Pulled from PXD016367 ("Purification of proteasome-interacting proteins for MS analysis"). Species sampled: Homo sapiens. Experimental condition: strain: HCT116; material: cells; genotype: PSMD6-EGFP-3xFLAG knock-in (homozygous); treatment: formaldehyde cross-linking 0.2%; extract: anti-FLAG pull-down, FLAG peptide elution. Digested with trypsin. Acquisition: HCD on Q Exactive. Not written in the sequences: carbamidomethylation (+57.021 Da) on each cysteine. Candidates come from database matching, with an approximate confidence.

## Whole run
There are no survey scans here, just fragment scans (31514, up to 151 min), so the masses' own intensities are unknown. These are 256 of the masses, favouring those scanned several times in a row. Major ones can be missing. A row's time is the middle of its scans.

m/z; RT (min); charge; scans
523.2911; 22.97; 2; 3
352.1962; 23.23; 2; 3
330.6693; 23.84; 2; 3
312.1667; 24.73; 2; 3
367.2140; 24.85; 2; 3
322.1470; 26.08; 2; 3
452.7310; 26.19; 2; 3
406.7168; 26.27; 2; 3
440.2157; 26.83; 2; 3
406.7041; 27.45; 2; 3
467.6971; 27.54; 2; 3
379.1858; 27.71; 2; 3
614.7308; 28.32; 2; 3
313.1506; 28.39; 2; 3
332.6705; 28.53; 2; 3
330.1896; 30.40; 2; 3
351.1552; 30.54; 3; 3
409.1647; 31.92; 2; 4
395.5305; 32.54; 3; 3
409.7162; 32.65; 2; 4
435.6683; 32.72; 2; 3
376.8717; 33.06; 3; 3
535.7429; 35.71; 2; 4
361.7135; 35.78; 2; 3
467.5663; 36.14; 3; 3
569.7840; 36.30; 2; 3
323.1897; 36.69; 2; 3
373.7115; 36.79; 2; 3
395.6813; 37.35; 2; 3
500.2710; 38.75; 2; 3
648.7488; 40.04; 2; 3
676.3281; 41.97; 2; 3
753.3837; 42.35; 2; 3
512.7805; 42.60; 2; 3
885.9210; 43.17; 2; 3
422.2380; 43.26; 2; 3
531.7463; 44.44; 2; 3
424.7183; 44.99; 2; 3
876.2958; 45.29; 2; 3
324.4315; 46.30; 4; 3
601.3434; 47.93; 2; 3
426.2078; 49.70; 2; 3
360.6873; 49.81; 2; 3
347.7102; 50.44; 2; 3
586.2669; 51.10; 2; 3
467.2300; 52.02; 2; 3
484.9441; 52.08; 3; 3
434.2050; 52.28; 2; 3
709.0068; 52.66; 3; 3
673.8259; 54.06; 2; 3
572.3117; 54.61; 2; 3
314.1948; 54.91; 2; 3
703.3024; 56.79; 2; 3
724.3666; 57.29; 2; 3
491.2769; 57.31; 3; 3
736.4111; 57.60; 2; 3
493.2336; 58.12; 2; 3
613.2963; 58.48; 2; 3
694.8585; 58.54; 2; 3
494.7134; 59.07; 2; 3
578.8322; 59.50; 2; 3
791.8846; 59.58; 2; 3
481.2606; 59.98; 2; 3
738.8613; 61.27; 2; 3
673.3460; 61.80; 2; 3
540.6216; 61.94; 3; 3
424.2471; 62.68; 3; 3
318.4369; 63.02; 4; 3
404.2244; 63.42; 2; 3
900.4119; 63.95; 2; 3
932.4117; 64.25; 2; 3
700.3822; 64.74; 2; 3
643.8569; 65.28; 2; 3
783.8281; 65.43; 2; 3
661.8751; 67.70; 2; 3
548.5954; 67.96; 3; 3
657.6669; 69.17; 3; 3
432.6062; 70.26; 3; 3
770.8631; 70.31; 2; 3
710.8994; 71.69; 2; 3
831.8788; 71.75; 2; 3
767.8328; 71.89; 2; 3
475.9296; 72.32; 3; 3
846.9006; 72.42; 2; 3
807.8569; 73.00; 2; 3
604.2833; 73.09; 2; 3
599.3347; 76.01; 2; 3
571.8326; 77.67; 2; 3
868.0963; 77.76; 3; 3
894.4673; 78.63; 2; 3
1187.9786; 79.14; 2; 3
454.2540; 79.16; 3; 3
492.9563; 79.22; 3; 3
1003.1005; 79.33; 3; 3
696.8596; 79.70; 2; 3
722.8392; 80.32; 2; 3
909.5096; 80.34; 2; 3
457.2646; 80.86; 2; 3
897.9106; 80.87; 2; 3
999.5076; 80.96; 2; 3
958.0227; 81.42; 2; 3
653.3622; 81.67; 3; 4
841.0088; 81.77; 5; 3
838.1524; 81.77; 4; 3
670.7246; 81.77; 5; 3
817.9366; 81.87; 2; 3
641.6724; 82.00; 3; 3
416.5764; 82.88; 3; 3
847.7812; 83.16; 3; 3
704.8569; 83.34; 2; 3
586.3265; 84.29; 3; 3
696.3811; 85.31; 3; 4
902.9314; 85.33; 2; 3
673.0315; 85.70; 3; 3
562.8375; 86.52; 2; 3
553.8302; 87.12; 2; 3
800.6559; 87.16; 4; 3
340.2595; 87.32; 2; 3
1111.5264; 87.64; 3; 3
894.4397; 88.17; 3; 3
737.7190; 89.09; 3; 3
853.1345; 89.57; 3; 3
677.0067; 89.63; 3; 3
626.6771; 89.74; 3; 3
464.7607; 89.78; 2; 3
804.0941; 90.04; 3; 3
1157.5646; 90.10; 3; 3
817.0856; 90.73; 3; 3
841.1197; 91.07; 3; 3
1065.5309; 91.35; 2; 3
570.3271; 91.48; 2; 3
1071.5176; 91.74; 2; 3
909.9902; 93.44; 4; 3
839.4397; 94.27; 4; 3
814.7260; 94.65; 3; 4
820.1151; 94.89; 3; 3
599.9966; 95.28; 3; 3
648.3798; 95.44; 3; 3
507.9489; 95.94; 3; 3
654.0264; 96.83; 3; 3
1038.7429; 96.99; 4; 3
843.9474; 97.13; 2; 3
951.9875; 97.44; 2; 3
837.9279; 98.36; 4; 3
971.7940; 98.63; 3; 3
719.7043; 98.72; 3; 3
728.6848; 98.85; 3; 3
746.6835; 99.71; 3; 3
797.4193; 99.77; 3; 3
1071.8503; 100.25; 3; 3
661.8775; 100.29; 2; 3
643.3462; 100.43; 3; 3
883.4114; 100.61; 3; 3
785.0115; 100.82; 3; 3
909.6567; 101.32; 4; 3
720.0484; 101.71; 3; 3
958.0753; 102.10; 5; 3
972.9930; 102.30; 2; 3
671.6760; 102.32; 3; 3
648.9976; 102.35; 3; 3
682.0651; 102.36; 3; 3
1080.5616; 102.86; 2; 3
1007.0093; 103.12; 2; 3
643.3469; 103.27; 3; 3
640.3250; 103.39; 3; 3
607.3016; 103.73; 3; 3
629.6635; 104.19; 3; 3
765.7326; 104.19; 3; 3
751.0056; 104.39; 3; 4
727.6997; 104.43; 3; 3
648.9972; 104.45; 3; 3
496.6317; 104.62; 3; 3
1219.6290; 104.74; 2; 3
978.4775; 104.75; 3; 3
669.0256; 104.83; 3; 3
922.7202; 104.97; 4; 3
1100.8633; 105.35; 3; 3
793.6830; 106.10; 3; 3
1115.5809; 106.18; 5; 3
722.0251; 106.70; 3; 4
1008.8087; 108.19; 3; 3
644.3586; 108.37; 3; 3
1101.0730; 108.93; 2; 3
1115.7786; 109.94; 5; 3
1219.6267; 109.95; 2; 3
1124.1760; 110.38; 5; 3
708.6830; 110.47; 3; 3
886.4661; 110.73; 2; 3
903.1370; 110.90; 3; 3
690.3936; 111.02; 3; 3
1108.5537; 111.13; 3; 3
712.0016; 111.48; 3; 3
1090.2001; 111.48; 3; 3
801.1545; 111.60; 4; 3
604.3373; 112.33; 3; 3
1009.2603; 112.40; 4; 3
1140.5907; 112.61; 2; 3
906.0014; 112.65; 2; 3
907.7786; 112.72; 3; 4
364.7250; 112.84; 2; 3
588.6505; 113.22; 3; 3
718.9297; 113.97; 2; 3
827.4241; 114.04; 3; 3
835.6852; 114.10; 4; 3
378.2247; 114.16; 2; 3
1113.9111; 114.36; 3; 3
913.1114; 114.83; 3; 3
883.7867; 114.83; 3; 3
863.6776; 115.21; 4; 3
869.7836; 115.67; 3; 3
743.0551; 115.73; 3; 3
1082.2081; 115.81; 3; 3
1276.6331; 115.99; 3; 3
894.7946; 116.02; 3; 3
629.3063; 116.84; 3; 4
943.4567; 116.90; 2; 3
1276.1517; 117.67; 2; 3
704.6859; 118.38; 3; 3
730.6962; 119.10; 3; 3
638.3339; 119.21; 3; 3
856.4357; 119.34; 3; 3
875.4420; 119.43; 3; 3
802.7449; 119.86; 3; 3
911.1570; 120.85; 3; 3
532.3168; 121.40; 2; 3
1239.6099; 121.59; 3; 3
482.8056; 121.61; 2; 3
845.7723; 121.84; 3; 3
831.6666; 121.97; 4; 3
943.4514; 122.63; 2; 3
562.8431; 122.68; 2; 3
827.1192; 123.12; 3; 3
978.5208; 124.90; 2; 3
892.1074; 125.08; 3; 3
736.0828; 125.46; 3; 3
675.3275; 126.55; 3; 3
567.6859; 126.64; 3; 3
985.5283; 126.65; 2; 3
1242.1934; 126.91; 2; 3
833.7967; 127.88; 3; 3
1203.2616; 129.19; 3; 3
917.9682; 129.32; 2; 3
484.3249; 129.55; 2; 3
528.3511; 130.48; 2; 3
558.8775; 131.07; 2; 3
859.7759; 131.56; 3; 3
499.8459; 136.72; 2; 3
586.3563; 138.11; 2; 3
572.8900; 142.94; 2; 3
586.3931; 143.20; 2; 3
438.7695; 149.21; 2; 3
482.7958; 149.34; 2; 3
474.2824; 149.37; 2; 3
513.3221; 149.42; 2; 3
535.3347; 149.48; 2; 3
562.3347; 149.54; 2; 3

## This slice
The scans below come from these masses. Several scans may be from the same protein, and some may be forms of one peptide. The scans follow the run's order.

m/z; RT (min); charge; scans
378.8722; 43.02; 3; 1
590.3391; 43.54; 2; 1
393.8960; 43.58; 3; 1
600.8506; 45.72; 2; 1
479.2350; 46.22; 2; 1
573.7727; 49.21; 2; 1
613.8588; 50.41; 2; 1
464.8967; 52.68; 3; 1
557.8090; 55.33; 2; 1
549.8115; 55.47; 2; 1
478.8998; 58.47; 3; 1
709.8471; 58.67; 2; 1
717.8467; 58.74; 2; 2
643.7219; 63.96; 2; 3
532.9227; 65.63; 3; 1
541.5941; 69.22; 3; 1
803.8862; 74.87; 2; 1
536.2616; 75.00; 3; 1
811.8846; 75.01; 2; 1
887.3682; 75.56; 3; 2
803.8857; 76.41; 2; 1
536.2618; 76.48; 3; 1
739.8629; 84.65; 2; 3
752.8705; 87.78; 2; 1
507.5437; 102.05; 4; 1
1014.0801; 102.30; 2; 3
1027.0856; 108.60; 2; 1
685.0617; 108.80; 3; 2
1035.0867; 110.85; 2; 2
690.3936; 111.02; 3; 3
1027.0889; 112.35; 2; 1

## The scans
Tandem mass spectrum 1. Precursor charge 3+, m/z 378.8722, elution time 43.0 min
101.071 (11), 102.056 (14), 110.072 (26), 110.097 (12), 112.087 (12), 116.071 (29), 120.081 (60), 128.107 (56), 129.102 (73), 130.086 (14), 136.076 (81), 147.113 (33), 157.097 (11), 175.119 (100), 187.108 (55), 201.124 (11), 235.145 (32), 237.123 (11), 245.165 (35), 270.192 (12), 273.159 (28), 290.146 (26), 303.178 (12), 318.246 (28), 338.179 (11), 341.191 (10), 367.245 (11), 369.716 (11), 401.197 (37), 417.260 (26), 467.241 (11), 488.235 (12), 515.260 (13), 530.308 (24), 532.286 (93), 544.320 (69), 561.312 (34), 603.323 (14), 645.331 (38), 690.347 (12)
Fragment annotation: y1 +R at 175.119, y2 +D at 290.146, b2 +RL at 270.192, b3 +F at 417.260, b4 +D at 532.286, b5 +A at 603.323, b4-NH3 at 515.260, Imm-R-NH3 at 112.087, Imm-F at 120.081
Best hit: RLFDANKDR, 0.99
From: Glucose-6-phosphate isomerase (GPI, P06744)

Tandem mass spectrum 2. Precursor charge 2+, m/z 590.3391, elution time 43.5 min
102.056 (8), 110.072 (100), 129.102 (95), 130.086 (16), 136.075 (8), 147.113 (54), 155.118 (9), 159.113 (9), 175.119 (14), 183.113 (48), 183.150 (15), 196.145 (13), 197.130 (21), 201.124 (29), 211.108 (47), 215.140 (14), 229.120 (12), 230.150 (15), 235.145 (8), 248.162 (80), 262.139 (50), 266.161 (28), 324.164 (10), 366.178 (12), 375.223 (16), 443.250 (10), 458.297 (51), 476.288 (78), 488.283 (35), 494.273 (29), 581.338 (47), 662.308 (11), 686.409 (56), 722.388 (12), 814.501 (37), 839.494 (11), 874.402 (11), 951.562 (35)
Fragment annotation: y1 +K at 147.113, y2 +T at 248.162, y4 +PI at 458.297, y6 +VE at 686.409, y7 +K at 814.501, y8 +H at 951.562, y8++ at 476.288, b2 +[Acetyl]-SV at 229.120, b3 +H at 366.178, b4 +K at 494.273, b6 +VE at 722.388, y1-H2O at 129.102, y1-NH3 at 130.086, y2-H2O at 230.150, b2-H2O at 211.108, a1 at 102.056, a2 at 201.124, precursor-H2O++ at 581.338, int(IT-H2O) at 197.130, int(IT) at 215.140, int(HK) at 266.161, Imm-H at 110.072
Best hit: [Acetyl]-SVHKVEPITK, 0.90
From: Proteasome subunit alpha type-2 (PSMA2, P25787)

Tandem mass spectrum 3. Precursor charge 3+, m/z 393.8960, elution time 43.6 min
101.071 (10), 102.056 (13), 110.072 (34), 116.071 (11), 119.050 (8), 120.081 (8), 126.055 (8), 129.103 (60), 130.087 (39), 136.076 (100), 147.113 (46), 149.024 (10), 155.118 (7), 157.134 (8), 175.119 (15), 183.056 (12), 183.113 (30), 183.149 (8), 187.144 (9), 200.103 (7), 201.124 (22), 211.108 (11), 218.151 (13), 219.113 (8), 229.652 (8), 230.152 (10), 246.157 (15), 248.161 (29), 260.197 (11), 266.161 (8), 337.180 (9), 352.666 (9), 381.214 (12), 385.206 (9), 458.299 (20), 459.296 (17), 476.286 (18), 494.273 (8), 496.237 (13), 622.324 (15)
Same neutral mass as scan 2, in a different charge state and at about the same time. The peaks in common include scan 2's b4, y1, y2, y4 and y8++.
Fragment annotation: y1 +K at 147.113, y2 +T at 248.161, y4 +PI at 458.299, y4++ at 229.652, y8++ at 476.286, b4 at 494.273, y1-H2O at 129.103, y1-NH3 at 130.087, y2-H2O at 230.152, y2-NH3++ at 116.071, b2-H2O at 211.108, a1 at 102.056, a2 at 201.124, Imm-H at 110.072
Best hit: [Acetyl]-SVHKVEPITK, 0.80; other, 0.20
From: Proteasome subunit alpha type-2 (PSMA2, P25787), if the peptide is right

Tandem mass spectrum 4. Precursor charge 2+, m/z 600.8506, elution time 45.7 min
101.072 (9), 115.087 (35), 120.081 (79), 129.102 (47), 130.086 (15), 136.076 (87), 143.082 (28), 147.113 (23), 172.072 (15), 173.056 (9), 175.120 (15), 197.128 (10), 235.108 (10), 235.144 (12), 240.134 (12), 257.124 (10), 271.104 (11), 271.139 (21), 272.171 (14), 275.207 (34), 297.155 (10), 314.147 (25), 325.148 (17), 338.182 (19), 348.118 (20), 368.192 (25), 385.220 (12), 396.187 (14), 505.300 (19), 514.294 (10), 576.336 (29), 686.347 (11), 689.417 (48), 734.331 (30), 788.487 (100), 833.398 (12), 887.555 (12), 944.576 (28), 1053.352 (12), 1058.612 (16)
Fragment annotation: y1 +K at 147.113, y2 +K at 275.207, y4 +TE at 505.300, y5 +A at 576.336, y6 +L at 689.417, y7 +V at 788.487, y8 +V at 887.555, y9 +G at 944.576, y10 +N at 1058.612, b2 +AA at 143.082, b3 +N at 257.124, b4 +G at 314.147, y1-H2O at 129.102, y1-NH3 at 130.086, b5-NH3 at 396.187, a2 at 115.087, int(NG) at 172.072, int(NGV) at 271.139
Best hit: AANGVVLATEKK, 0.99
From: Proteasome subunit alpha type-2 (PSMA2, P25787)

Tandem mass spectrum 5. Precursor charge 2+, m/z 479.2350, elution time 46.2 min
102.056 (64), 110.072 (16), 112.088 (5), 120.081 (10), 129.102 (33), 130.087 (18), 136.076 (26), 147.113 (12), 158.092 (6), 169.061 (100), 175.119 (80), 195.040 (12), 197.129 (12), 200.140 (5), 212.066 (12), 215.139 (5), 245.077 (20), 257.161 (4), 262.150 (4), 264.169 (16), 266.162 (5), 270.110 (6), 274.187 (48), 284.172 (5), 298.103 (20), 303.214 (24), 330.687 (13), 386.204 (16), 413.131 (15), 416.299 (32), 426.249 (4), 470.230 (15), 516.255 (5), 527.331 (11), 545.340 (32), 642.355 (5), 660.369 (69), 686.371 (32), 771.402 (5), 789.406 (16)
Fragment annotation: y1 +R at 175.119, y2 +V at 274.187, y6 at 660.369, y6++ at 330.687, y7 +E at 789.406, b2 +[Gln->pyro-Glu]-QG at 169.061, b3 +E at 298.103, y1-NH3 at 158.092, y2-NH3 at 257.161, y6-H2O at 642.355, y7-H2O at 771.402, y7-H2O++ at 386.204, a3 at 270.110, precursor-H2O++ at 470.230, Imm-E at 102.056, Imm-R-NH3 at 112.088
Best hit: [Gln->pyro-Glu]-QGETVADVR, 0.95
From: DNA mismatch repair protein Mlh1 (MLH1, P40692)

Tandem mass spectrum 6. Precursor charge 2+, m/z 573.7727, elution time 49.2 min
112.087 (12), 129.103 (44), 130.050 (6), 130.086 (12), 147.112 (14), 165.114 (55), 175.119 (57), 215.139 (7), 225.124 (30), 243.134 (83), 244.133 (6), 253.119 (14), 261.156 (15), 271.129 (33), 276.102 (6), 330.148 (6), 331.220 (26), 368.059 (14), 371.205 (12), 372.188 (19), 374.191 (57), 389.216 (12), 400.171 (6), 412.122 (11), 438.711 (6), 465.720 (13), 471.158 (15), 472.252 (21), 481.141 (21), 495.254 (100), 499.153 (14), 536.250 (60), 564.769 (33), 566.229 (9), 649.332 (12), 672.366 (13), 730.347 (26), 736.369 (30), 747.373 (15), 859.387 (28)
Fragment annotation: y1 +R at 175.119, y2 +R at 331.220, y6 at 747.373, y6++ at 374.191, y7++ +E at 438.711, y8++ +L at 495.254, b2 +[Acetyl]-DL at 271.129, b3 +E at 400.171, y6-NH3 at 730.347, y7-NH3 at 859.387, b2-H2O at 253.119, a1 at 130.050, a2 at 243.134, precursor-H2O++ at 564.769, Imm-R-NH3 at 112.087
Best hit: [Acetyl]-DLESAEERR, 0.75; other, 0.25
From: 26S proteasome non-ATPase regulatory subunit 3 (PSMD3, O43242), if the peptide is right

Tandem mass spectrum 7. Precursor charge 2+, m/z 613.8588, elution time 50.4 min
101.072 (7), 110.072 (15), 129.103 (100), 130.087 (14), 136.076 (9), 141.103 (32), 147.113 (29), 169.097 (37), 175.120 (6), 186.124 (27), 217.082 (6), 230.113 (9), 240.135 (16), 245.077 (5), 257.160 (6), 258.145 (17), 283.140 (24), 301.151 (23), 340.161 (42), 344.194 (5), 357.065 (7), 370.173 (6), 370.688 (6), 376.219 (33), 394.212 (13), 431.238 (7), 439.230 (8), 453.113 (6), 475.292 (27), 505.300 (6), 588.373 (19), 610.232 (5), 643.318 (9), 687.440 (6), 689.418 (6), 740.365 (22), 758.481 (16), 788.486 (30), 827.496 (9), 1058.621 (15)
Relative to scan 4, the neutral mass is about 26.02 Da heavier. Recurring here: scan 4's y1, y4, y6, y7 and y10. Shifted by that mass: scan 4's b2 to 169.097, b3 to 283.140, b4 to 340.161.
Fragment annotation: y1 +K at 147.113, y4 +TEK at 505.300, y6 +LA at 689.418, y7 +V at 788.486, y10 +NGV at 1058.621, b2 +[Delta:H(2)C(2)]-AA at 169.097, b3 +N at 283.140, b4 +G at 340.161, b5 +V at 439.230, y1-H2O at 129.103, y1-NH3 at 130.087, a2 at 141.103
Best hit: [Delta:H(2)C(2)]-AANGVVLATEKK, 0.85; other, 0.15
From: Proteasome subunit alpha type-2 (PSMA2, P25787)

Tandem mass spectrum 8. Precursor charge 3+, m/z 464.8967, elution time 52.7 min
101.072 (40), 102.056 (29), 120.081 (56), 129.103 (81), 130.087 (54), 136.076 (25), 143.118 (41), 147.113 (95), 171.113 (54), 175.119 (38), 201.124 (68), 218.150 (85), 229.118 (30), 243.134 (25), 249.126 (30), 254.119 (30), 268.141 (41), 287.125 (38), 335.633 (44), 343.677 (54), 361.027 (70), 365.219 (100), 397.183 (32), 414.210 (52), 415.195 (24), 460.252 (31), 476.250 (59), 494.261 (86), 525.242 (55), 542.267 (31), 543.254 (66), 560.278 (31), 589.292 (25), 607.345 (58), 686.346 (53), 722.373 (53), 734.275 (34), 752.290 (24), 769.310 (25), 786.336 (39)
Fragment annotation: y1 +K at 147.113, y2 +A at 218.150, y3 +F at 365.219, y4 +E at 494.261, y5 +L at 607.345, y6 +D at 722.373, b3 +ERE at 415.195, b4 +Q at 543.254, b6 +QD at 786.336, y1-H2O at 129.103, y1-NH3 at 130.087, y2-NH3 at 201.124, y4-H2O at 476.250, b2-H2O at 268.141, b3-H2O at 397.183, b4-H2O at 525.242, b6-NH3 at 769.310, a1 at 102.056, int(DL) at 229.118, int(LE) at 243.134, int(REQ) at 414.210, int(REQQ) at 542.267, Imm-Q at 101.072, Imm-F at 120.081
Best hit: EREQQDLEFAK, 0.99
From: 26S proteasome non-ATPase regulatory subunit 3 (PSMD3, O43242)

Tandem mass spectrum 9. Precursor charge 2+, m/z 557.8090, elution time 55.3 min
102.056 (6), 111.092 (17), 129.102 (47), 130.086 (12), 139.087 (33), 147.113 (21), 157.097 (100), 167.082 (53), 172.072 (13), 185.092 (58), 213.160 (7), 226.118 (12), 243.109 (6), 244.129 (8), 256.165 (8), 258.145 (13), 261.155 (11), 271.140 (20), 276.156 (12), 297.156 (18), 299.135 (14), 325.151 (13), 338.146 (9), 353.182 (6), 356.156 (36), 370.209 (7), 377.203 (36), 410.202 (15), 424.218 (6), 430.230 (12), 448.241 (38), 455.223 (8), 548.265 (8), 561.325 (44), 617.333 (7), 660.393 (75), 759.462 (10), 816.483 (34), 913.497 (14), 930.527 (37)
Fragment annotation: y1 +K at 147.113, y2 +E at 276.156, y3 +T at 377.203, y4 +A at 448.241, y5 +L at 561.325, y6 +V at 660.393, y7 +V at 759.462, y8 +G at 816.483, y9 +N at 930.527, b2 +[Acetyl]-AA at 185.092, b3 +N at 299.135, b4 +G at 356.156, b5 +V at 455.223, y1-H2O at 129.102, y1-NH3 at 130.086, y2-H2O at 258.145, y4-H2O at 430.230, y9-NH3 at 913.497, b2-H2O at 167.082, b4-H2O at 338.146, a2 at 157.097, a3 at 271.140, int(NG) at 172.072, int(VL) at 213.160, int(ANG) at 243.109, int(GVV) at 256.165, int(NGVV) at 370.209, Imm-E at 102.056
Best hit: [Acetyl]-AANGVVLATEK, 0.85; other, 0.15
From: Proteasome subunit alpha type-2 (PSMA2, P25787)

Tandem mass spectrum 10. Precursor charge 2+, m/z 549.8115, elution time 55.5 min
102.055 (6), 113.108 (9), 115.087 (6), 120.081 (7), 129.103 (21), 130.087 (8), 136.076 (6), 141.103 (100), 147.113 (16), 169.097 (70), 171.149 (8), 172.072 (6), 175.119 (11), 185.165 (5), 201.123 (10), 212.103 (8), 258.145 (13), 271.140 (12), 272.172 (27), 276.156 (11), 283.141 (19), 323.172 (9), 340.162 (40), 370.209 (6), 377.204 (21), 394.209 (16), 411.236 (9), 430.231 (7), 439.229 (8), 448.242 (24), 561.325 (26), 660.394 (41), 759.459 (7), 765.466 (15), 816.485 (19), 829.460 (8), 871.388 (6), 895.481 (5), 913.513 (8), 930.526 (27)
Relative to scan 7, the neutral mass is about 128.09 Da lighter. The peaks in common include scan 7's b2, b3, b4, b5 and y1. Moved by the same mass: scan 7's y4 to 377.204 (y3 here), y6 to 561.325 (y5 here), y7 to 660.394 (y6 here), y10 to 930.526 (y9 here).
Fragment annotation: y1 +K at 147.113, y2 +E at 276.156, y3 +T at 377.204, y4 +A at 448.242, y5 +L at 561.325, y6 +V at 660.394, y7 +V at 759.459, y8 +G at 816.485, y9 +N at 930.526, b2 +[Delta:H(2)C(2)]-AA at 169.097, b3 +N at 283.141, b4 +G at 340.162, b5 +V at 439.229, y1-H2O at 129.103, y1-NH3 at 130.087, y2-H2O at 258.145, y4-H2O at 430.231, a2 at 141.103, a5 at 411.236, int(NG) at 172.072, int(NGV) at 271.140, int(NGVV) at 370.209, Imm-E at 102.055
Best hit: [Delta:H(2)C(2)]-AANGVVLATEK, 0.90
From: Proteasome subunit alpha type-2 (PSMA2, P25787)

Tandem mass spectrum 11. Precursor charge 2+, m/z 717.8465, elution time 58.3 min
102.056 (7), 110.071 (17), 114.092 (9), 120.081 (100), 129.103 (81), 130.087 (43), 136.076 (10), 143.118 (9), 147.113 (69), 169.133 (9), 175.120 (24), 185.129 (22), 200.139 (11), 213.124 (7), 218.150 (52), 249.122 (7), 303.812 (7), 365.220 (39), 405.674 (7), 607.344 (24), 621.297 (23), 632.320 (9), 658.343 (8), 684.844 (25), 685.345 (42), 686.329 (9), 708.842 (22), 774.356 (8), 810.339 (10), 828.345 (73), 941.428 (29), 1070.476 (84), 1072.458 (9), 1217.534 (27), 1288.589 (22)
Against scan 8, the neutral mass is about 42.01 Da heavier. Shared peaks include that scan's y1, y2, y3 and y5. Shifted by that mass: that scan's b6 to 828.345.
Fragment annotation: y1 +K at 147.113, y2 +A at 218.150, y3 +F at 365.220, y5 +LE at 607.344, y10++ at 632.320, b6 at 828.345, b7 +L at 941.428, b8 +E at 1070.476, b9 +F at 1217.534, b10 +A at 1288.589, y1-H2O at 129.103, y1-NH3 at 130.087, y2-H2O at 200.139, b6-H2O at 810.339, b6-H2O++ at 405.674, precursor-H2O++ at 708.842, Imm-E at 102.056, Imm-F at 120.081
Best hit: [Acetyl]-EREQQDLEFAK, 0.65; other, 0.35
From: 26S proteasome non-ATPase regulatory subunit 3 (PSMD3, O43242), if the peptide is right

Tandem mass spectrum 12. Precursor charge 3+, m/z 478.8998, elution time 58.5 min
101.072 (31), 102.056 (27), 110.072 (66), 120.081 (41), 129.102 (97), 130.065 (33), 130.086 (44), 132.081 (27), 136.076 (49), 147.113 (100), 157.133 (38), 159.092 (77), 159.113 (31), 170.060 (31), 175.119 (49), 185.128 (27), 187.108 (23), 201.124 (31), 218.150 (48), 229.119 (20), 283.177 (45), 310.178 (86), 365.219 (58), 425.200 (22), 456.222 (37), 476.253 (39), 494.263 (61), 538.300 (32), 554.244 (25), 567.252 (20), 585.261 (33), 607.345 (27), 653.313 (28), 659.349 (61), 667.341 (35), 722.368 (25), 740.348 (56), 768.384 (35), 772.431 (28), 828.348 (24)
Compared with scan 8, this peptide measures about 42.01 Da heavier. Recurring here: that scan's y1, y2, y3, y4, y5 and y6. Moved by the same mass: that scan's b4 to 585.261, b6 to 828.348.
Fragment annotation: y1 +K at 147.113, y2 +A at 218.150, y3 +F at 365.219, y4 +E at 494.263, y5 +L at 607.345, y6 +D at 722.368, b4 at 585.261, b6 +QD at 828.348, y1-H2O at 129.102, y1-NH3 at 130.086, y2-NH3 at 201.124, y4-H2O at 476.253, b4-H2O at 567.252, Imm-Q at 101.072, Imm-E at 102.056, Imm-F at 120.081
Best hit: [Acetyl]-EREQQDLEFAK, 0.55; other, 0.45
From: 26S proteasome non-ATPase regulatory subunit 3 (PSMD3, O43242), if the peptide is right

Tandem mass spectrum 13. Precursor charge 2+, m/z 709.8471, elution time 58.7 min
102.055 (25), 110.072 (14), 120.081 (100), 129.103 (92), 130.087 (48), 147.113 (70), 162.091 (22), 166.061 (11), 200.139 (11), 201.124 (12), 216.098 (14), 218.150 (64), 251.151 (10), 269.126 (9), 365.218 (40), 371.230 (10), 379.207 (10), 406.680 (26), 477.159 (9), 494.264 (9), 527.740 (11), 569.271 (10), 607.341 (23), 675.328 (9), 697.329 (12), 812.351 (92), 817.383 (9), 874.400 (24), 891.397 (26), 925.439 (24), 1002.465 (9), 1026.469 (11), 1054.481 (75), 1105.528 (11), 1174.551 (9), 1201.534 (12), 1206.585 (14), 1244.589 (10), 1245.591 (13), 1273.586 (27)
Fragment annotation: y1 +K at 147.113, y2 +A at 218.150, y3 +F at 365.218, y4 +E at 494.264, y5 +L at 607.341, b4 at 569.271, b5 +Q at 697.329, b6 +D at 812.351, b6++ at 406.680, b7 +L at 925.439, b8 +E at 1054.481, b8++ at 527.740, b9 +F at 1201.534, y1-H2O at 129.103, y1-NH3 at 130.087, y2-H2O at 200.139, y2-NH3 at 201.124, Imm-E at 102.055, Imm-F at 120.081
Best hit: [Delta:H(2)C(2)]-EREQQDLEFAK, 0.40; other, 0.60
From: 26S proteasome non-ATPase regulatory subunit 3 (PSMD3, O43242), if the peptide is right

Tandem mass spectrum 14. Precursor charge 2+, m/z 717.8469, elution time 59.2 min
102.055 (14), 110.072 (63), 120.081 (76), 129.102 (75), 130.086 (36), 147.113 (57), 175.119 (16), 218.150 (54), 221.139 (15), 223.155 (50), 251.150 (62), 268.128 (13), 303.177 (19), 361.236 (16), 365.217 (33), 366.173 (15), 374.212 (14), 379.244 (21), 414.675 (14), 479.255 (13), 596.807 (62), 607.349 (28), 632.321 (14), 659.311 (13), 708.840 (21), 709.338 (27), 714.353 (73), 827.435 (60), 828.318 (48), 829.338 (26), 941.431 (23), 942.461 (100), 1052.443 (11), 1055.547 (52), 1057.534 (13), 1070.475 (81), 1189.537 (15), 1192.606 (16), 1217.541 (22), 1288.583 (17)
Fragment annotation: y1 +K at 147.113, y2 +A at 218.150, y3 +F at 365.217, y5 +LE at 607.349, y10++ at 632.321, b6++ at 414.675, b7 +L at 941.431, b8 +E at 1070.475, b9 +F at 1217.541, b10 +A at 1288.583, y1-H2O at 129.102, y1-NH3 at 130.086, precursor-H2O++ at 708.840, precursor-NH3++ at 709.338, Imm-E at 102.055, Imm-F at 120.081
Best hit: [Acetyl]-EREQQDLEFAK, 0.30; other, 0.70
From: 26S proteasome non-ATPase regulatory subunit 3 (PSMD3, O43242), if the peptide is right

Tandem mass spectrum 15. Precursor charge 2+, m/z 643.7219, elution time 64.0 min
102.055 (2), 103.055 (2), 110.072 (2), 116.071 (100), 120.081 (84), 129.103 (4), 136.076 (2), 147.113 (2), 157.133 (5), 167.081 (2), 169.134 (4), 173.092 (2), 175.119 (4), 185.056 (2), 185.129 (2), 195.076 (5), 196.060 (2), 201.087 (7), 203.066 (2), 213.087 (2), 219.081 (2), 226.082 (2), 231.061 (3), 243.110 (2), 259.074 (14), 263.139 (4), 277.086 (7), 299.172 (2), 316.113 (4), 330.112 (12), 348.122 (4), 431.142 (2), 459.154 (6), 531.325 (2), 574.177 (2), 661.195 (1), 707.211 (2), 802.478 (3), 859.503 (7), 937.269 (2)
Fragment annotation: y1 +P at 116.071, y2 +F at 263.139, b2 +EM[Oxidation] at 277.086, b3 +A at 348.122, b6 +EDD at 707.211, b8 +DD at 937.269, b2-CH4SO at 213.087, b2-H2O at 259.074, b3-H2O at 330.112, b4-H2O at 459.154, b5-H2O at 574.177, a1 at 102.055, int(AE-CO) at 173.092, int(DS-H2O) at 185.056, int(AE) at 201.087, int(DS) at 203.066, int(M[Oxidation]A) at 219.081, int(DD) at 231.061, int(AED) at 316.113, int(AEDD) at 431.142, Imm-F at 120.081
Best hit: EM[Oxidation]AEDDDDSFP, 0.99
From: 26S proteasome non-ATPase regulatory subunit 3 (PSMD3, O43242)

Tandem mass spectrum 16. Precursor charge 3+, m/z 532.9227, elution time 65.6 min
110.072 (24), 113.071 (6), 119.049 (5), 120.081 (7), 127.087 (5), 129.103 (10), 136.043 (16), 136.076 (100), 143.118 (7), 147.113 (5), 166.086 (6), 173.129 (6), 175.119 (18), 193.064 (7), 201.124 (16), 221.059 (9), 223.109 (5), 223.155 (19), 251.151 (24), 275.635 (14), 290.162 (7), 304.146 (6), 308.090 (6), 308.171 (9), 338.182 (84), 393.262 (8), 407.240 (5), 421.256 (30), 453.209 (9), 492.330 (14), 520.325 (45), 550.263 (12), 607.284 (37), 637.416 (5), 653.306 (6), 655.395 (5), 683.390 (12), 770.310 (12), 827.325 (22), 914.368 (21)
Fragment annotation: y1 +R at 175.119, y2 +Y at 338.182, y3 +D at 453.209, y4 +P at 550.263, y4++ at 275.635, y5 +G at 607.284, y5++ at 304.146, y6 +M[Dioxidation] at 770.310, y8 +SG at 914.368, b2 +HI at 251.151, b3 +G at 308.171, b4 +L at 421.256, b5 +V at 520.325, b6 +Y at 683.390, b3-H2O at 290.162, a2 at 223.155, a4 at 393.262, a5 at 492.330, a6 at 655.395, int(GM[Dioxidation]-CO) at 193.064, int(GM[Dioxidation]) at 221.059, int(SGM[Dioxidation]) at 308.090, Imm-H at 110.072, Imm-Y at 136.076
Best hit: HIGLVYSGM[Dioxidation]GPDYR, 0.90
From: Proteasome subunit alpha type-2 (PSMA2, P25787)

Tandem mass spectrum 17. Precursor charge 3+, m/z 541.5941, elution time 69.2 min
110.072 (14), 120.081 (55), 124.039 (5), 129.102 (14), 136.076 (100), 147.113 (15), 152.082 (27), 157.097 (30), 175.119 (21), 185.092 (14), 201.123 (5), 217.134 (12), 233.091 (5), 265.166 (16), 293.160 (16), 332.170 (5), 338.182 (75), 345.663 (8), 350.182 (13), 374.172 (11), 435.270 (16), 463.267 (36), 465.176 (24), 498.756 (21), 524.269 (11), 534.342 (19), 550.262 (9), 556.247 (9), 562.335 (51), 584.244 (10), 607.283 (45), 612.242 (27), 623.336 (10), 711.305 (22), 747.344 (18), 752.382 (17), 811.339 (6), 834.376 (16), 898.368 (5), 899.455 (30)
Against scan 16, the neutral mass is about 26.01 Da heavier. Recurring here: that scan's y1, y2, y4 and y5.
Fragment annotation: y1 +R at 175.119, y2 +Y at 338.182, y4 +PD at 550.262, y5 +G at 607.283, y7 +GM[Oxidation] at 811.339, y8 +S at 898.368, b2 +[Acetyl]-HI at 293.160, b3 +G at 350.182, b4 +L at 463.267, b5 +V at 562.335, y7-CH4SO at 747.344, y8-CH4SO at 834.376, b3-H2O at 332.170, a1 at 152.082, a2 at 265.166, a4 at 435.270, a5 at 534.342, Imm-H at 110.072, Imm-Y at 136.076
Best hit: [Acetyl]-HIGLVYSGM[Oxidation]GPDYR, 0.85; other, 0.15
From: Proteasome subunit alpha type-2 (PSMA2, P25787)

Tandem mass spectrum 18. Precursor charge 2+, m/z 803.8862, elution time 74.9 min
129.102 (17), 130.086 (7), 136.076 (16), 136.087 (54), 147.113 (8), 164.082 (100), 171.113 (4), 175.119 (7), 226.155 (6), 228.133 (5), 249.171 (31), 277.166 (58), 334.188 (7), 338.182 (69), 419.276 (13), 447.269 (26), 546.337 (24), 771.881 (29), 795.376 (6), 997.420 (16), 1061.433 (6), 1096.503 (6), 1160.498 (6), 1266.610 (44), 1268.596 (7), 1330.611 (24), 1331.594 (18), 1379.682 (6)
Relative to scan 17, the neutral mass is about 16.00 Da lighter. Shared peaks include scan 17's y1 and y2. Shifted by that mass: that scan's b2 to 277.166, b3 to 334.188, b4 to 447.269, b5 to 546.337.
Fragment annotation: y1 +R at 175.119, y2 +Y at 338.182, y9 at 1061.433, y10 +V at 1160.498, y12 +GL at 1330.611, b1 +[Delta:H(2)C(2)]-H at 164.082, b2 +I at 277.166, b3 +G at 334.188, b4 +L at 447.269, b5 +V at 546.337, y10-CH4SO at 1096.503, y12-CH4SO at 1266.610, a1 at 136.087, a2 at 249.171, a4 at 419.276, precursor-NH3++ at 795.376, int(IG) at 171.113, Imm-Y at 136.076
Best hit: [Delta:H(2)C(2)]-HIGLVYSGM[Oxidation]GPDYR, 0.80; other, 0.20
From: Proteasome subunit alpha type-2 (PSMA2, P25787), if the peptide is right

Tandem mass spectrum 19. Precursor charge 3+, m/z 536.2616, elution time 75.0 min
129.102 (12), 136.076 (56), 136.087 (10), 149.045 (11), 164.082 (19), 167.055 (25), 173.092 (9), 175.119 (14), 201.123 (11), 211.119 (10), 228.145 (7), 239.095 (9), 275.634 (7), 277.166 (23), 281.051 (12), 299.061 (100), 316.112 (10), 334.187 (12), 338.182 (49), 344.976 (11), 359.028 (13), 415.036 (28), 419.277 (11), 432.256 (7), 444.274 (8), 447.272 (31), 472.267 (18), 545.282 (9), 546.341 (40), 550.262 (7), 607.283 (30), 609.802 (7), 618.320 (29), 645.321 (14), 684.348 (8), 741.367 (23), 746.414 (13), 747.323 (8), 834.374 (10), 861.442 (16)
Compared with scan 17, the neutral mass is about 16.00 Da lighter. Recurring here: that scan's y1, y2, y4 and y5. Shifted by that mass: that scan's b2 to 277.166, b3 to 334.187, b4 to 447.272, b5 to 546.341.
Fragment annotation: y1 +R at 175.119, y2 +Y at 338.182, y4 +PD at 550.262, y4++ at 275.634, y5 +G at 607.283, b1 +[Delta:H(2)C(2)]-H at 164.082, b2 +I at 277.166, b3 +G at 334.187, b4 +L at 447.272, b5 +V at 546.341, y8-CH4SO at 834.374, a1 at 136.087, a4 at 419.277, Imm-Y at 136.076
Best hit: [Delta:H(2)C(2)]-HIGLVYSGM[Oxidation]GPDYR, 0.85; other, 0.15
From: Proteasome subunit alpha type-2 (PSMA2, P25787)

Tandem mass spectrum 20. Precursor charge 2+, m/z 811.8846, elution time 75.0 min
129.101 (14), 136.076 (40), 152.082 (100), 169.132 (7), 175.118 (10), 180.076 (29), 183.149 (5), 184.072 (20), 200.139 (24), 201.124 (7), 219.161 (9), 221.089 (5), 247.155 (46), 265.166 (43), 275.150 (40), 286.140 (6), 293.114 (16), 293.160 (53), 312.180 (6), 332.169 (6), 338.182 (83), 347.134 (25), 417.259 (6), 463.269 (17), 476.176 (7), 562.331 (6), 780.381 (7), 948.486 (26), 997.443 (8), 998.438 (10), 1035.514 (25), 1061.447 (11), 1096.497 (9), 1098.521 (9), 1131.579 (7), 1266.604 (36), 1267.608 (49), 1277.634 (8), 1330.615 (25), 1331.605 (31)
Fragment annotation: -
Best hit: none found

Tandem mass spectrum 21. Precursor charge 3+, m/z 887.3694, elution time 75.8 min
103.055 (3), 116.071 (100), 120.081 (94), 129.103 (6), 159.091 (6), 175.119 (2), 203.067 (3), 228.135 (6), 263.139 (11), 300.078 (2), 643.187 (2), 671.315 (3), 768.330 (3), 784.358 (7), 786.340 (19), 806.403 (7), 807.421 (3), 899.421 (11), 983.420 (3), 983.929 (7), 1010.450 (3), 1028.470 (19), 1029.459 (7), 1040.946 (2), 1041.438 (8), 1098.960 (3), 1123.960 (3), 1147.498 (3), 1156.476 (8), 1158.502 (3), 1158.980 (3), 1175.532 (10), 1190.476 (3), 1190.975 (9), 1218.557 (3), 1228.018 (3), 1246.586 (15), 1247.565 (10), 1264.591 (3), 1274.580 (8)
Fragment annotation: y1 +P at 116.071, y2 +F at 263.139, b5 at 671.315, b6 +D at 786.340, b7 +L at 899.421, b8 +E at 1028.470, b9 +F at 1175.532, b10 +A at 1246.586, b16++ at 983.420, b17++ +D at 1040.946, b6-H2O at 768.330, b8-H2O at 1010.450, b9-NH3 at 1158.502, b20-H2O++ at 1190.476, b20-NH3++ at 1190.975, int(DS) at 203.067, Imm-F at 120.081, b16++ isotope at 983.929
Best hit: EREQQDLEFAKEM[Oxidation]AEDDDDSFP, 0.90
From: 26S proteasome non-ATPase regulatory subunit 3 (PSMD3, O43242)

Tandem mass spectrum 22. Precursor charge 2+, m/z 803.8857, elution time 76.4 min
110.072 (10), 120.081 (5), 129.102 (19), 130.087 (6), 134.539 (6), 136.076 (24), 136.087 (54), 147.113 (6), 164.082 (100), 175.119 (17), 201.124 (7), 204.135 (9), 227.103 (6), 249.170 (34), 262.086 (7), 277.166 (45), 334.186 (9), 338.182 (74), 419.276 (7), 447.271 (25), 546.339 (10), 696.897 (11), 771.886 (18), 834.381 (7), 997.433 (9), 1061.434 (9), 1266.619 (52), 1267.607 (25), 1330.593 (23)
Same neutral mass as scan 19, in a different charge state. Shared peaks include that scan's b1, b2, b3, b4, b5, y1 and y2.
Fragment annotation: y1 +R at 175.119, y2 +Y at 338.182, y9 at 1061.434, b1 +[Delta:H(2)C(2)]-H at 164.082, b2 +I at 277.166, b3 +G at 334.186, b4 +L at 447.271, b5 +V at 546.339, y9-CH4SO at 997.433, a1 at 136.087, a2 at 249.170, a4 at 419.276, precursor-CH4SO++ at 771.886, int(GM[Oxidation]G) at 262.086, Imm-H at 110.072, Imm-Y at 136.076
Best hit: [Delta:H(2)C(2)]-HIGLVYSGM[Oxidation]GPDYR, 0.80; other, 0.20
From: Proteasome subunit alpha type-2 (PSMA2, P25787), if the peptide is right

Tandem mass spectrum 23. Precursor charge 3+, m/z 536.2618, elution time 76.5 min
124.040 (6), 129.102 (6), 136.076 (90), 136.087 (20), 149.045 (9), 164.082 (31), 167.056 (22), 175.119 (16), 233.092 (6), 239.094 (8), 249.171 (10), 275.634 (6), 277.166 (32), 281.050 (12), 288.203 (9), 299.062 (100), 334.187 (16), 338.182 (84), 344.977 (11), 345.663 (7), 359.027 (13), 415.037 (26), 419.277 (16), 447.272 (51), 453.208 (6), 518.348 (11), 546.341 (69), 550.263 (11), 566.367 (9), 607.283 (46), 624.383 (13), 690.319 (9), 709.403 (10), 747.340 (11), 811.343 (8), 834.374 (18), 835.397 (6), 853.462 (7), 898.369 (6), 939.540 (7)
The same precursor as scan 19. Recurring here: scan 19's b3, b4, b5, y1, y2, y4, y4++ and y5.
Fragment annotation: y1 +R at 175.119, y2 +Y at 338.182, y3 +D at 453.208, y4 +P at 550.263, y4++ at 275.634, y5 +G at 607.283, y7 +GM[Oxidation] at 811.343, y8 +S at 898.369, b1 +[Delta:H(2)C(2)]-H at 164.082, b2 +I at 277.166, b3 +G at 334.187, b4 +L at 447.272, b5 +V at 546.341, b6 +Y at 709.403, b8 +SG at 853.462, y6-CH4SO at 690.319, y7-CH4SO at 747.340, y8-CH4SO at 834.374, a1 at 136.087, a2 at 249.171, a4 at 419.277, a5 at 518.348, Imm-Y at 136.076
Best hit: [Delta:H(2)C(2)]-HIGLVYSGM[Oxidation]GPDYR, 0.90
From: Proteasome subunit alpha type-2 (PSMA2, P25787)

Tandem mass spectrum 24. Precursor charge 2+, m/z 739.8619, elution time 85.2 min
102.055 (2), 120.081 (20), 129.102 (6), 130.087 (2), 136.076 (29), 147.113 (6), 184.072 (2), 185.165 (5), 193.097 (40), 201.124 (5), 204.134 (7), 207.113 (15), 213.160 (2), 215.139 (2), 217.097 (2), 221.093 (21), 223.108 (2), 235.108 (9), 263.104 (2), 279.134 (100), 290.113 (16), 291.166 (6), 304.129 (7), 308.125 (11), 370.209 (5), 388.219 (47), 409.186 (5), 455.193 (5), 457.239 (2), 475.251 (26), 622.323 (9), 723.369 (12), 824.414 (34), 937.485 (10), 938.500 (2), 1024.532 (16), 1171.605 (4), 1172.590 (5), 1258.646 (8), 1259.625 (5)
Fragment annotation: y1 +K at 147.113, y2 +G at 204.134, y3 +S at 291.166, y4 +P at 388.219, y5 +S at 475.251, y6 +F at 622.323, y7 +T at 723.369, y8 +T at 824.414, y10 +SL at 1024.532, y11 +F at 1171.605, b2 +GY at 221.093, b3 +S at 308.125, b4 +F at 455.193, y1-H2O at 129.102, y1-NH3 at 130.087, y4-H2O at 370.209, y5-H2O at 457.239, b3-H2O at 290.113, a2 at 193.097, int(SL) at 201.124, int(SF-CO) at 207.113, int(LT) at 215.139, int(SF-H2O) at 217.097, int(SF) at 235.108, Imm-F at 120.081, Imm-Y at 136.076
Best hit: GYSFSLTTFSPSGK, 0.99
From: Proteasome subunit alpha type-2 (PSMA2, P25787)

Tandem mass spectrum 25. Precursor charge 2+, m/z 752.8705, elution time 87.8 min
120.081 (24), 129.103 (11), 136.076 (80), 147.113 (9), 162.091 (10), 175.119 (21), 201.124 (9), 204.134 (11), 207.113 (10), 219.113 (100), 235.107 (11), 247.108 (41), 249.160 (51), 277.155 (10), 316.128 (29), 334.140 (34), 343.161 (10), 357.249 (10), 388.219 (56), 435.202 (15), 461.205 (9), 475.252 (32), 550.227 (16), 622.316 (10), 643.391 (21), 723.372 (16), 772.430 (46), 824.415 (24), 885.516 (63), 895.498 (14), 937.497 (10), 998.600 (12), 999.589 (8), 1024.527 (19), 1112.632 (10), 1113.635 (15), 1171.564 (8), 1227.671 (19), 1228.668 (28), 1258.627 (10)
Compared with scan 24, the neutral mass is about 26.02 Da heavier. Recurring here: scan 24's y1, y2, y4, y5, y6, y7, y8 and y10. Shifted by that mass: that scan's b2 to 247.108, b3 to 334.140.
Fragment annotation: y1 +K at 147.113, y2 +G at 204.134, y4 +PS at 388.219, y5 +S at 475.252, y6 +F at 622.316, y7 +T at 723.372, y8 +T at 824.415, y9 +L at 937.497, y10 +S at 1024.527, y12 +SF at 1258.627, b2 +[Delta:H(2)C(2)]-GY at 247.108, b3 +S at 334.140, y1-H2O at 129.103, b3-H2O at 316.128, b5-H2O at 550.227, a2 at 219.113, int(SL) at 201.124, int(SF-CO) at 207.113, int(SF) at 235.107, Imm-F at 120.081, Imm-Y at 136.076
Best hit: [Delta:H(2)C(2)]-GYSFSLTTFSPSGK, 0.80; other, 0.20
From: Proteasome subunit alpha type-2 (PSMA2, P25787), if the peptide is right

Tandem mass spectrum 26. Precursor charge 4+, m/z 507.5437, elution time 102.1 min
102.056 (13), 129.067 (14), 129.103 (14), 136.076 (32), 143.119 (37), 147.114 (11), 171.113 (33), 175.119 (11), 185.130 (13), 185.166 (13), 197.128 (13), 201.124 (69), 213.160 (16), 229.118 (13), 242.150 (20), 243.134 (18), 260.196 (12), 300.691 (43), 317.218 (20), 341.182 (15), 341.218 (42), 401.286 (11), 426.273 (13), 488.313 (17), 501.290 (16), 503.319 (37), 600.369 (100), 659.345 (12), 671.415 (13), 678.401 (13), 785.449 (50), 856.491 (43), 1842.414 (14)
Fragment annotation: y1 +K at 147.114, y2 +I at 260.196, y3 +G at 317.218, y5 +SV at 503.319, y6 +P at 600.369, y6++ at 300.691, y7 +A at 671.415, y9 +GG at 785.449, y10 +A at 856.491, b2 +LV at 213.160, b3 +Q at 341.218, y1-H2O at 129.103, a2 at 185.166, int(AG) at 129.067, int(AV-CO) at 143.119, int(AV) at 171.113, int(AL) at 185.130, int(QI) at 242.150, int(IE) at 243.134, int(PSVG) at 341.182, Imm-E at 102.056, Imm-Y at 136.076
Best hit: LVQIEYALAAVAGGAPSVGIK, 0.99
From: Proteasome subunit alpha type-2 (PSMA2, P25787)

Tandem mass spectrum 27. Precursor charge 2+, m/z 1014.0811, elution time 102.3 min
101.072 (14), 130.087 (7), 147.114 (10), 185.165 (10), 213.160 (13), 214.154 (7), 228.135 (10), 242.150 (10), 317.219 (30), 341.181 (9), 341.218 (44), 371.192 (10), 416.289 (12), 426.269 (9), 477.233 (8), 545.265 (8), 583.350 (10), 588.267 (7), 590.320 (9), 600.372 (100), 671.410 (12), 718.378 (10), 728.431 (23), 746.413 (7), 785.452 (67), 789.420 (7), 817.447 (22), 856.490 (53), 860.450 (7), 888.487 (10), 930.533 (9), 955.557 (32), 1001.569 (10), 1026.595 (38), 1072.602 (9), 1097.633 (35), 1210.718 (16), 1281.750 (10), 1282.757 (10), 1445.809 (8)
The same neutral mass as scan 26, in a different charge state and at about the same time. Shared peaks include scan 26's b2, b3, y1, y3, y6, y7, y9 and y10.
Fragment annotation: y1 +K at 147.114, y3 +GI at 317.219, y4 +V at 416.289, y6 +PS at 600.372, y7 +A at 671.410, y8 +G at 728.431, y9 +G at 785.452, y10 +A at 856.490, y11 +V at 955.557, y12 +A at 1026.595, y13 +A at 1097.633, y14 +L at 1210.718, y15 +A at 1281.750, b2 +LV at 213.160, b3 +Q at 341.218, b5 +IE at 583.350, b6 +Y at 746.413, b7 +A at 817.447, b8 +L at 930.533, b9 +A at 1001.569, b10 +A at 1072.602, y1-NH3 at 130.087, a2 at 185.165, int(QI-CO) at 214.154, int(VQ) at 228.135, int(QI) at 242.150, int(PSVG) at 341.181, int(QIE) at 371.192, int(IEYA) at 477.233, Imm-Q at 101.072, y15 isotope at 1282.757
Best hit: LVQIEYALAAVAGGAPSVGIK, 0.99
From: Proteasome subunit alpha type-2 (PSMA2, P25787)

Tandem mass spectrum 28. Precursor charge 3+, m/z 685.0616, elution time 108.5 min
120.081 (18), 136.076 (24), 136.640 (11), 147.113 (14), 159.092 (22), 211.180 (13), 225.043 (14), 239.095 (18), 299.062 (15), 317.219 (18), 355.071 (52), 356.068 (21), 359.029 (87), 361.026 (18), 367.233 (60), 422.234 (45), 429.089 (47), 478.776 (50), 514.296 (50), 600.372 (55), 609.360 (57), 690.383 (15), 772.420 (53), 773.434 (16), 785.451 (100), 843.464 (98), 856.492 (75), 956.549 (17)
Relative to scan 27, this peptide measures about 26.02 Da heavier. Shared peaks include scan 27's y1, y3, y6, y9 and y10. Moved by the same mass: scan 27's b3 to 367.233, b5 to 609.360, b6 to 772.420, b7 to 843.464, b8 to 956.549.
Fragment annotation: y1 +K at 147.113, y3 +GI at 317.219, y6 +PSV at 600.372, y9 +GGA at 785.451, y10 +A at 856.492, b3 +[Delta:H(2)C(2)]-LVQ at 367.233, b5 +IE at 609.360, b6 +Y at 772.420, b7 +A at 843.464, b8 +L at 956.549, a2 at 211.180, Imm-Y at 136.076
Best hit: [Delta:H(2)C(2)]-LVQIEYALAAVAGGAPSVGIK, 0.80; other, 0.20
From: Proteasome subunit alpha type-2 (PSMA2, P25787), if the peptide is right

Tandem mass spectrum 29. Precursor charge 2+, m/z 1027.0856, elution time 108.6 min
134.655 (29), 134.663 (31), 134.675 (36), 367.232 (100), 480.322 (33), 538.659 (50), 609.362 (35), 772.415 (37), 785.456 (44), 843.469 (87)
Fragment annotation: y9 at 785.456, b3 +[Delta:H(2)C(2)]-LVQ at 367.232, b4 +I at 480.322, b5 +E at 609.362, b6 +Y at 772.415, b7 +A at 843.469
Best hit: [Delta:H(2)C(2)]-LVQIEYALAAVAGGAPSVGIK, 0.40; other, 0.60
From: Proteasome subunit alpha type-2 (PSMA2, P25787), if the peptide is right

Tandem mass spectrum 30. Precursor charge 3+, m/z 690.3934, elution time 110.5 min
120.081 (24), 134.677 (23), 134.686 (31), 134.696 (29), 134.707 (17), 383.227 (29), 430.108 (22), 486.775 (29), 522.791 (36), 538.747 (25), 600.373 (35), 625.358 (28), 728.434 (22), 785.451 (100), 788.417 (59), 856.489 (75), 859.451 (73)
Fragment annotation: y6 at 600.373, y8 +GA at 728.434, y9 +G at 785.451, y10 +A at 856.489, b3 +[Acetyl]-LVQ at 383.227, b5 +IE at 625.358, b6 +Y at 788.417, b7 +A at 859.451
Best hit: [Acetyl]-LVQIEYALAAVAGGAPSVGIK, 0.40; other, 0.60
From: Proteasome subunit alpha type-2 (PSMA2, P25787), if the peptide is right

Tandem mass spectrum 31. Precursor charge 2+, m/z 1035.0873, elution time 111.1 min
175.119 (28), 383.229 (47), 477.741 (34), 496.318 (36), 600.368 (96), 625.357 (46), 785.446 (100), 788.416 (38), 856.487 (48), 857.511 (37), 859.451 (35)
Fragment annotation: y6 at 600.368, y9 +GGA at 785.446, y10 +A at 856.487, b3 +[Acetyl]-LVQ at 383.229, b4 +I at 496.318, b5 +E at 625.357, b6 +Y at 788.416, b7 +A at 859.451
Best hit: [Acetyl]-LVQIEYALAAVAGGAPSVGIK, 0.40; other, 0.60
From: Proteasome subunit alpha type-2 (PSMA2, P25787), if the peptide is right

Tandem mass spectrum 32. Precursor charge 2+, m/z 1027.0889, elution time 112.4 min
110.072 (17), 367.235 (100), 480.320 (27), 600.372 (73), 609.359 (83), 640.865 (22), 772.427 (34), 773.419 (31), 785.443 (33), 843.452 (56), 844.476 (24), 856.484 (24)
Fragment annotation: y6 at 600.372, y9 +GGA at 785.443, y10 +A at 856.484, b3 +[Delta:H(2)C(2)]-LVQ at 367.235, b4 +I at 480.320, b5 +E at 609.359, b6 +Y at 772.427, b7 +A at 843.452
Best hit: [Delta:H(2)C(2)]-LVQIEYALAAVAGGAPSVGIK, 0.40; other, 0.60
From: Proteasome subunit alpha type-2 (PSMA2, P25787), if the peptide is right

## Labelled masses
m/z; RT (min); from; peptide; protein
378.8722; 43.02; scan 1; RLFDANKDR; GPI
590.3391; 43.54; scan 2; [Acetyl]-SVHKVEPITK; PSMA2
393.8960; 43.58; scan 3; [Acetyl]-SVHKVEPITK (uncertain); PSMA2, if the peptide is right
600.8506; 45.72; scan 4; AANGVVLATEKK; PSMA2
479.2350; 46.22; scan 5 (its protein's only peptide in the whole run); [Gln->pyro-Glu]-QGETVADVR; MLH1 (rests on one peptide)
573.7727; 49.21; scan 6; [Acetyl]-DLESAEERR (uncertain); PSMD3, if the peptide is right
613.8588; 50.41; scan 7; [Delta:H(2)C(2)]-AANGVVLATEKK; PSMA2
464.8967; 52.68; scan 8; EREQQDLEFAK; PSMD3
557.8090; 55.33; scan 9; [Acetyl]-AANGVVLATEK; PSMA2
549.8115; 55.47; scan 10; [Delta:H(2)C(2)]-AANGVVLATEK; PSMA2
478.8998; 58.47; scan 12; [Acetyl]-EREQQDLEFAK (uncertain); PSMD3, if the peptide is right
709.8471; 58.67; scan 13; [Delta:H(2)C(2)]-EREQQDLEFAK (only a guess); PSMD3, if the peptide is right
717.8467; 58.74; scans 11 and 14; [Acetyl]-EREQQDLEFAK (uncertain); PSMD3, if the peptide is right
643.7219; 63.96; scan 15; EM[Oxidation]AEDDDDSFP; PSMD3
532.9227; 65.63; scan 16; HIGLVYSGM[Dioxidation]GPDYR; PSMA2
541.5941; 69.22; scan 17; [Acetyl]-HIGLVYSGM[Oxidation]GPDYR; PSMA2
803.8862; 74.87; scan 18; [Delta:H(2)C(2)]-HIGLVYSGM[Oxidation]GPDYR (uncertain); PSMA2, if the peptide is right
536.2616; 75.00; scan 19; [Delta:H(2)C(2)]-HIGLVYSGM[Oxidation]GPDYR; PSMA2
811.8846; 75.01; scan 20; unassigned; -
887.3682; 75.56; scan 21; EREQQDLEFAKEM[Oxidation]AEDDDDSFP; PSMD3
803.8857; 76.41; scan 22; [Delta:H(2)C(2)]-HIGLVYSGM[Oxidation]GPDYR (uncertain); PSMA2, if the peptide is right
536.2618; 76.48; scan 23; [Delta:H(2)C(2)]-HIGLVYSGM[Oxidation]GPDYR; PSMA2
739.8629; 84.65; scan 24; GYSFSLTTFSPSGK; PSMA2
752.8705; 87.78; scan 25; [Delta:H(2)C(2)]-GYSFSLTTFSPSGK (uncertain); PSMA2, if the peptide is right
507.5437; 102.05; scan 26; LVQIEYALAAVAGGAPSVGIK; PSMA2
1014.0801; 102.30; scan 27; LVQIEYALAAVAGGAPSVGIK; PSMA2
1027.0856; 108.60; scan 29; [Delta:H(2)C(2)]-LVQIEYALAAVAGGAPSVGIK (only a guess); PSMA2, if the peptide is right
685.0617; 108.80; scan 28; [Delta:H(2)C(2)]-LVQIEYALAAVAGGAPSVGIK (uncertain); PSMA2, if the peptide is right
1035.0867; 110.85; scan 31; [Acetyl]-LVQIEYALAAVAGGAPSVGIK (only a guess); PSMA2, if the peptide is right
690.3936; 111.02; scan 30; [Acetyl]-LVQIEYALAAVAGGAPSVGIK (only a guess); PSMA2, if the peptide is right
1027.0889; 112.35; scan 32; [Delta:H(2)C(2)]-LVQIEYALAAVAGGAPSVGIK (only a guess); PSMA2, if the peptide is right

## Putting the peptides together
- Scans 2, 4, 7, 9, 10, 16, 17, 19, 23, 24, 26 and 27: 6 peptides of Proteasome subunit alpha type-2 (PSMA2, P25787). These scans cover residues 5-51 and 61-84 of its 234 residues. Scans 3, 18, 22, 25, 28, 29, 30, 31 and 32 may belong here too.
- Scans 8, 15 and 21: 3 peptides of 26S proteasome non-ATPase regulatory subunit 3 (PSMD3, O43242). These scans cover residues 513-534 of its 534 residues. Scans 6, 11, 12, 13 and 14 may belong here too.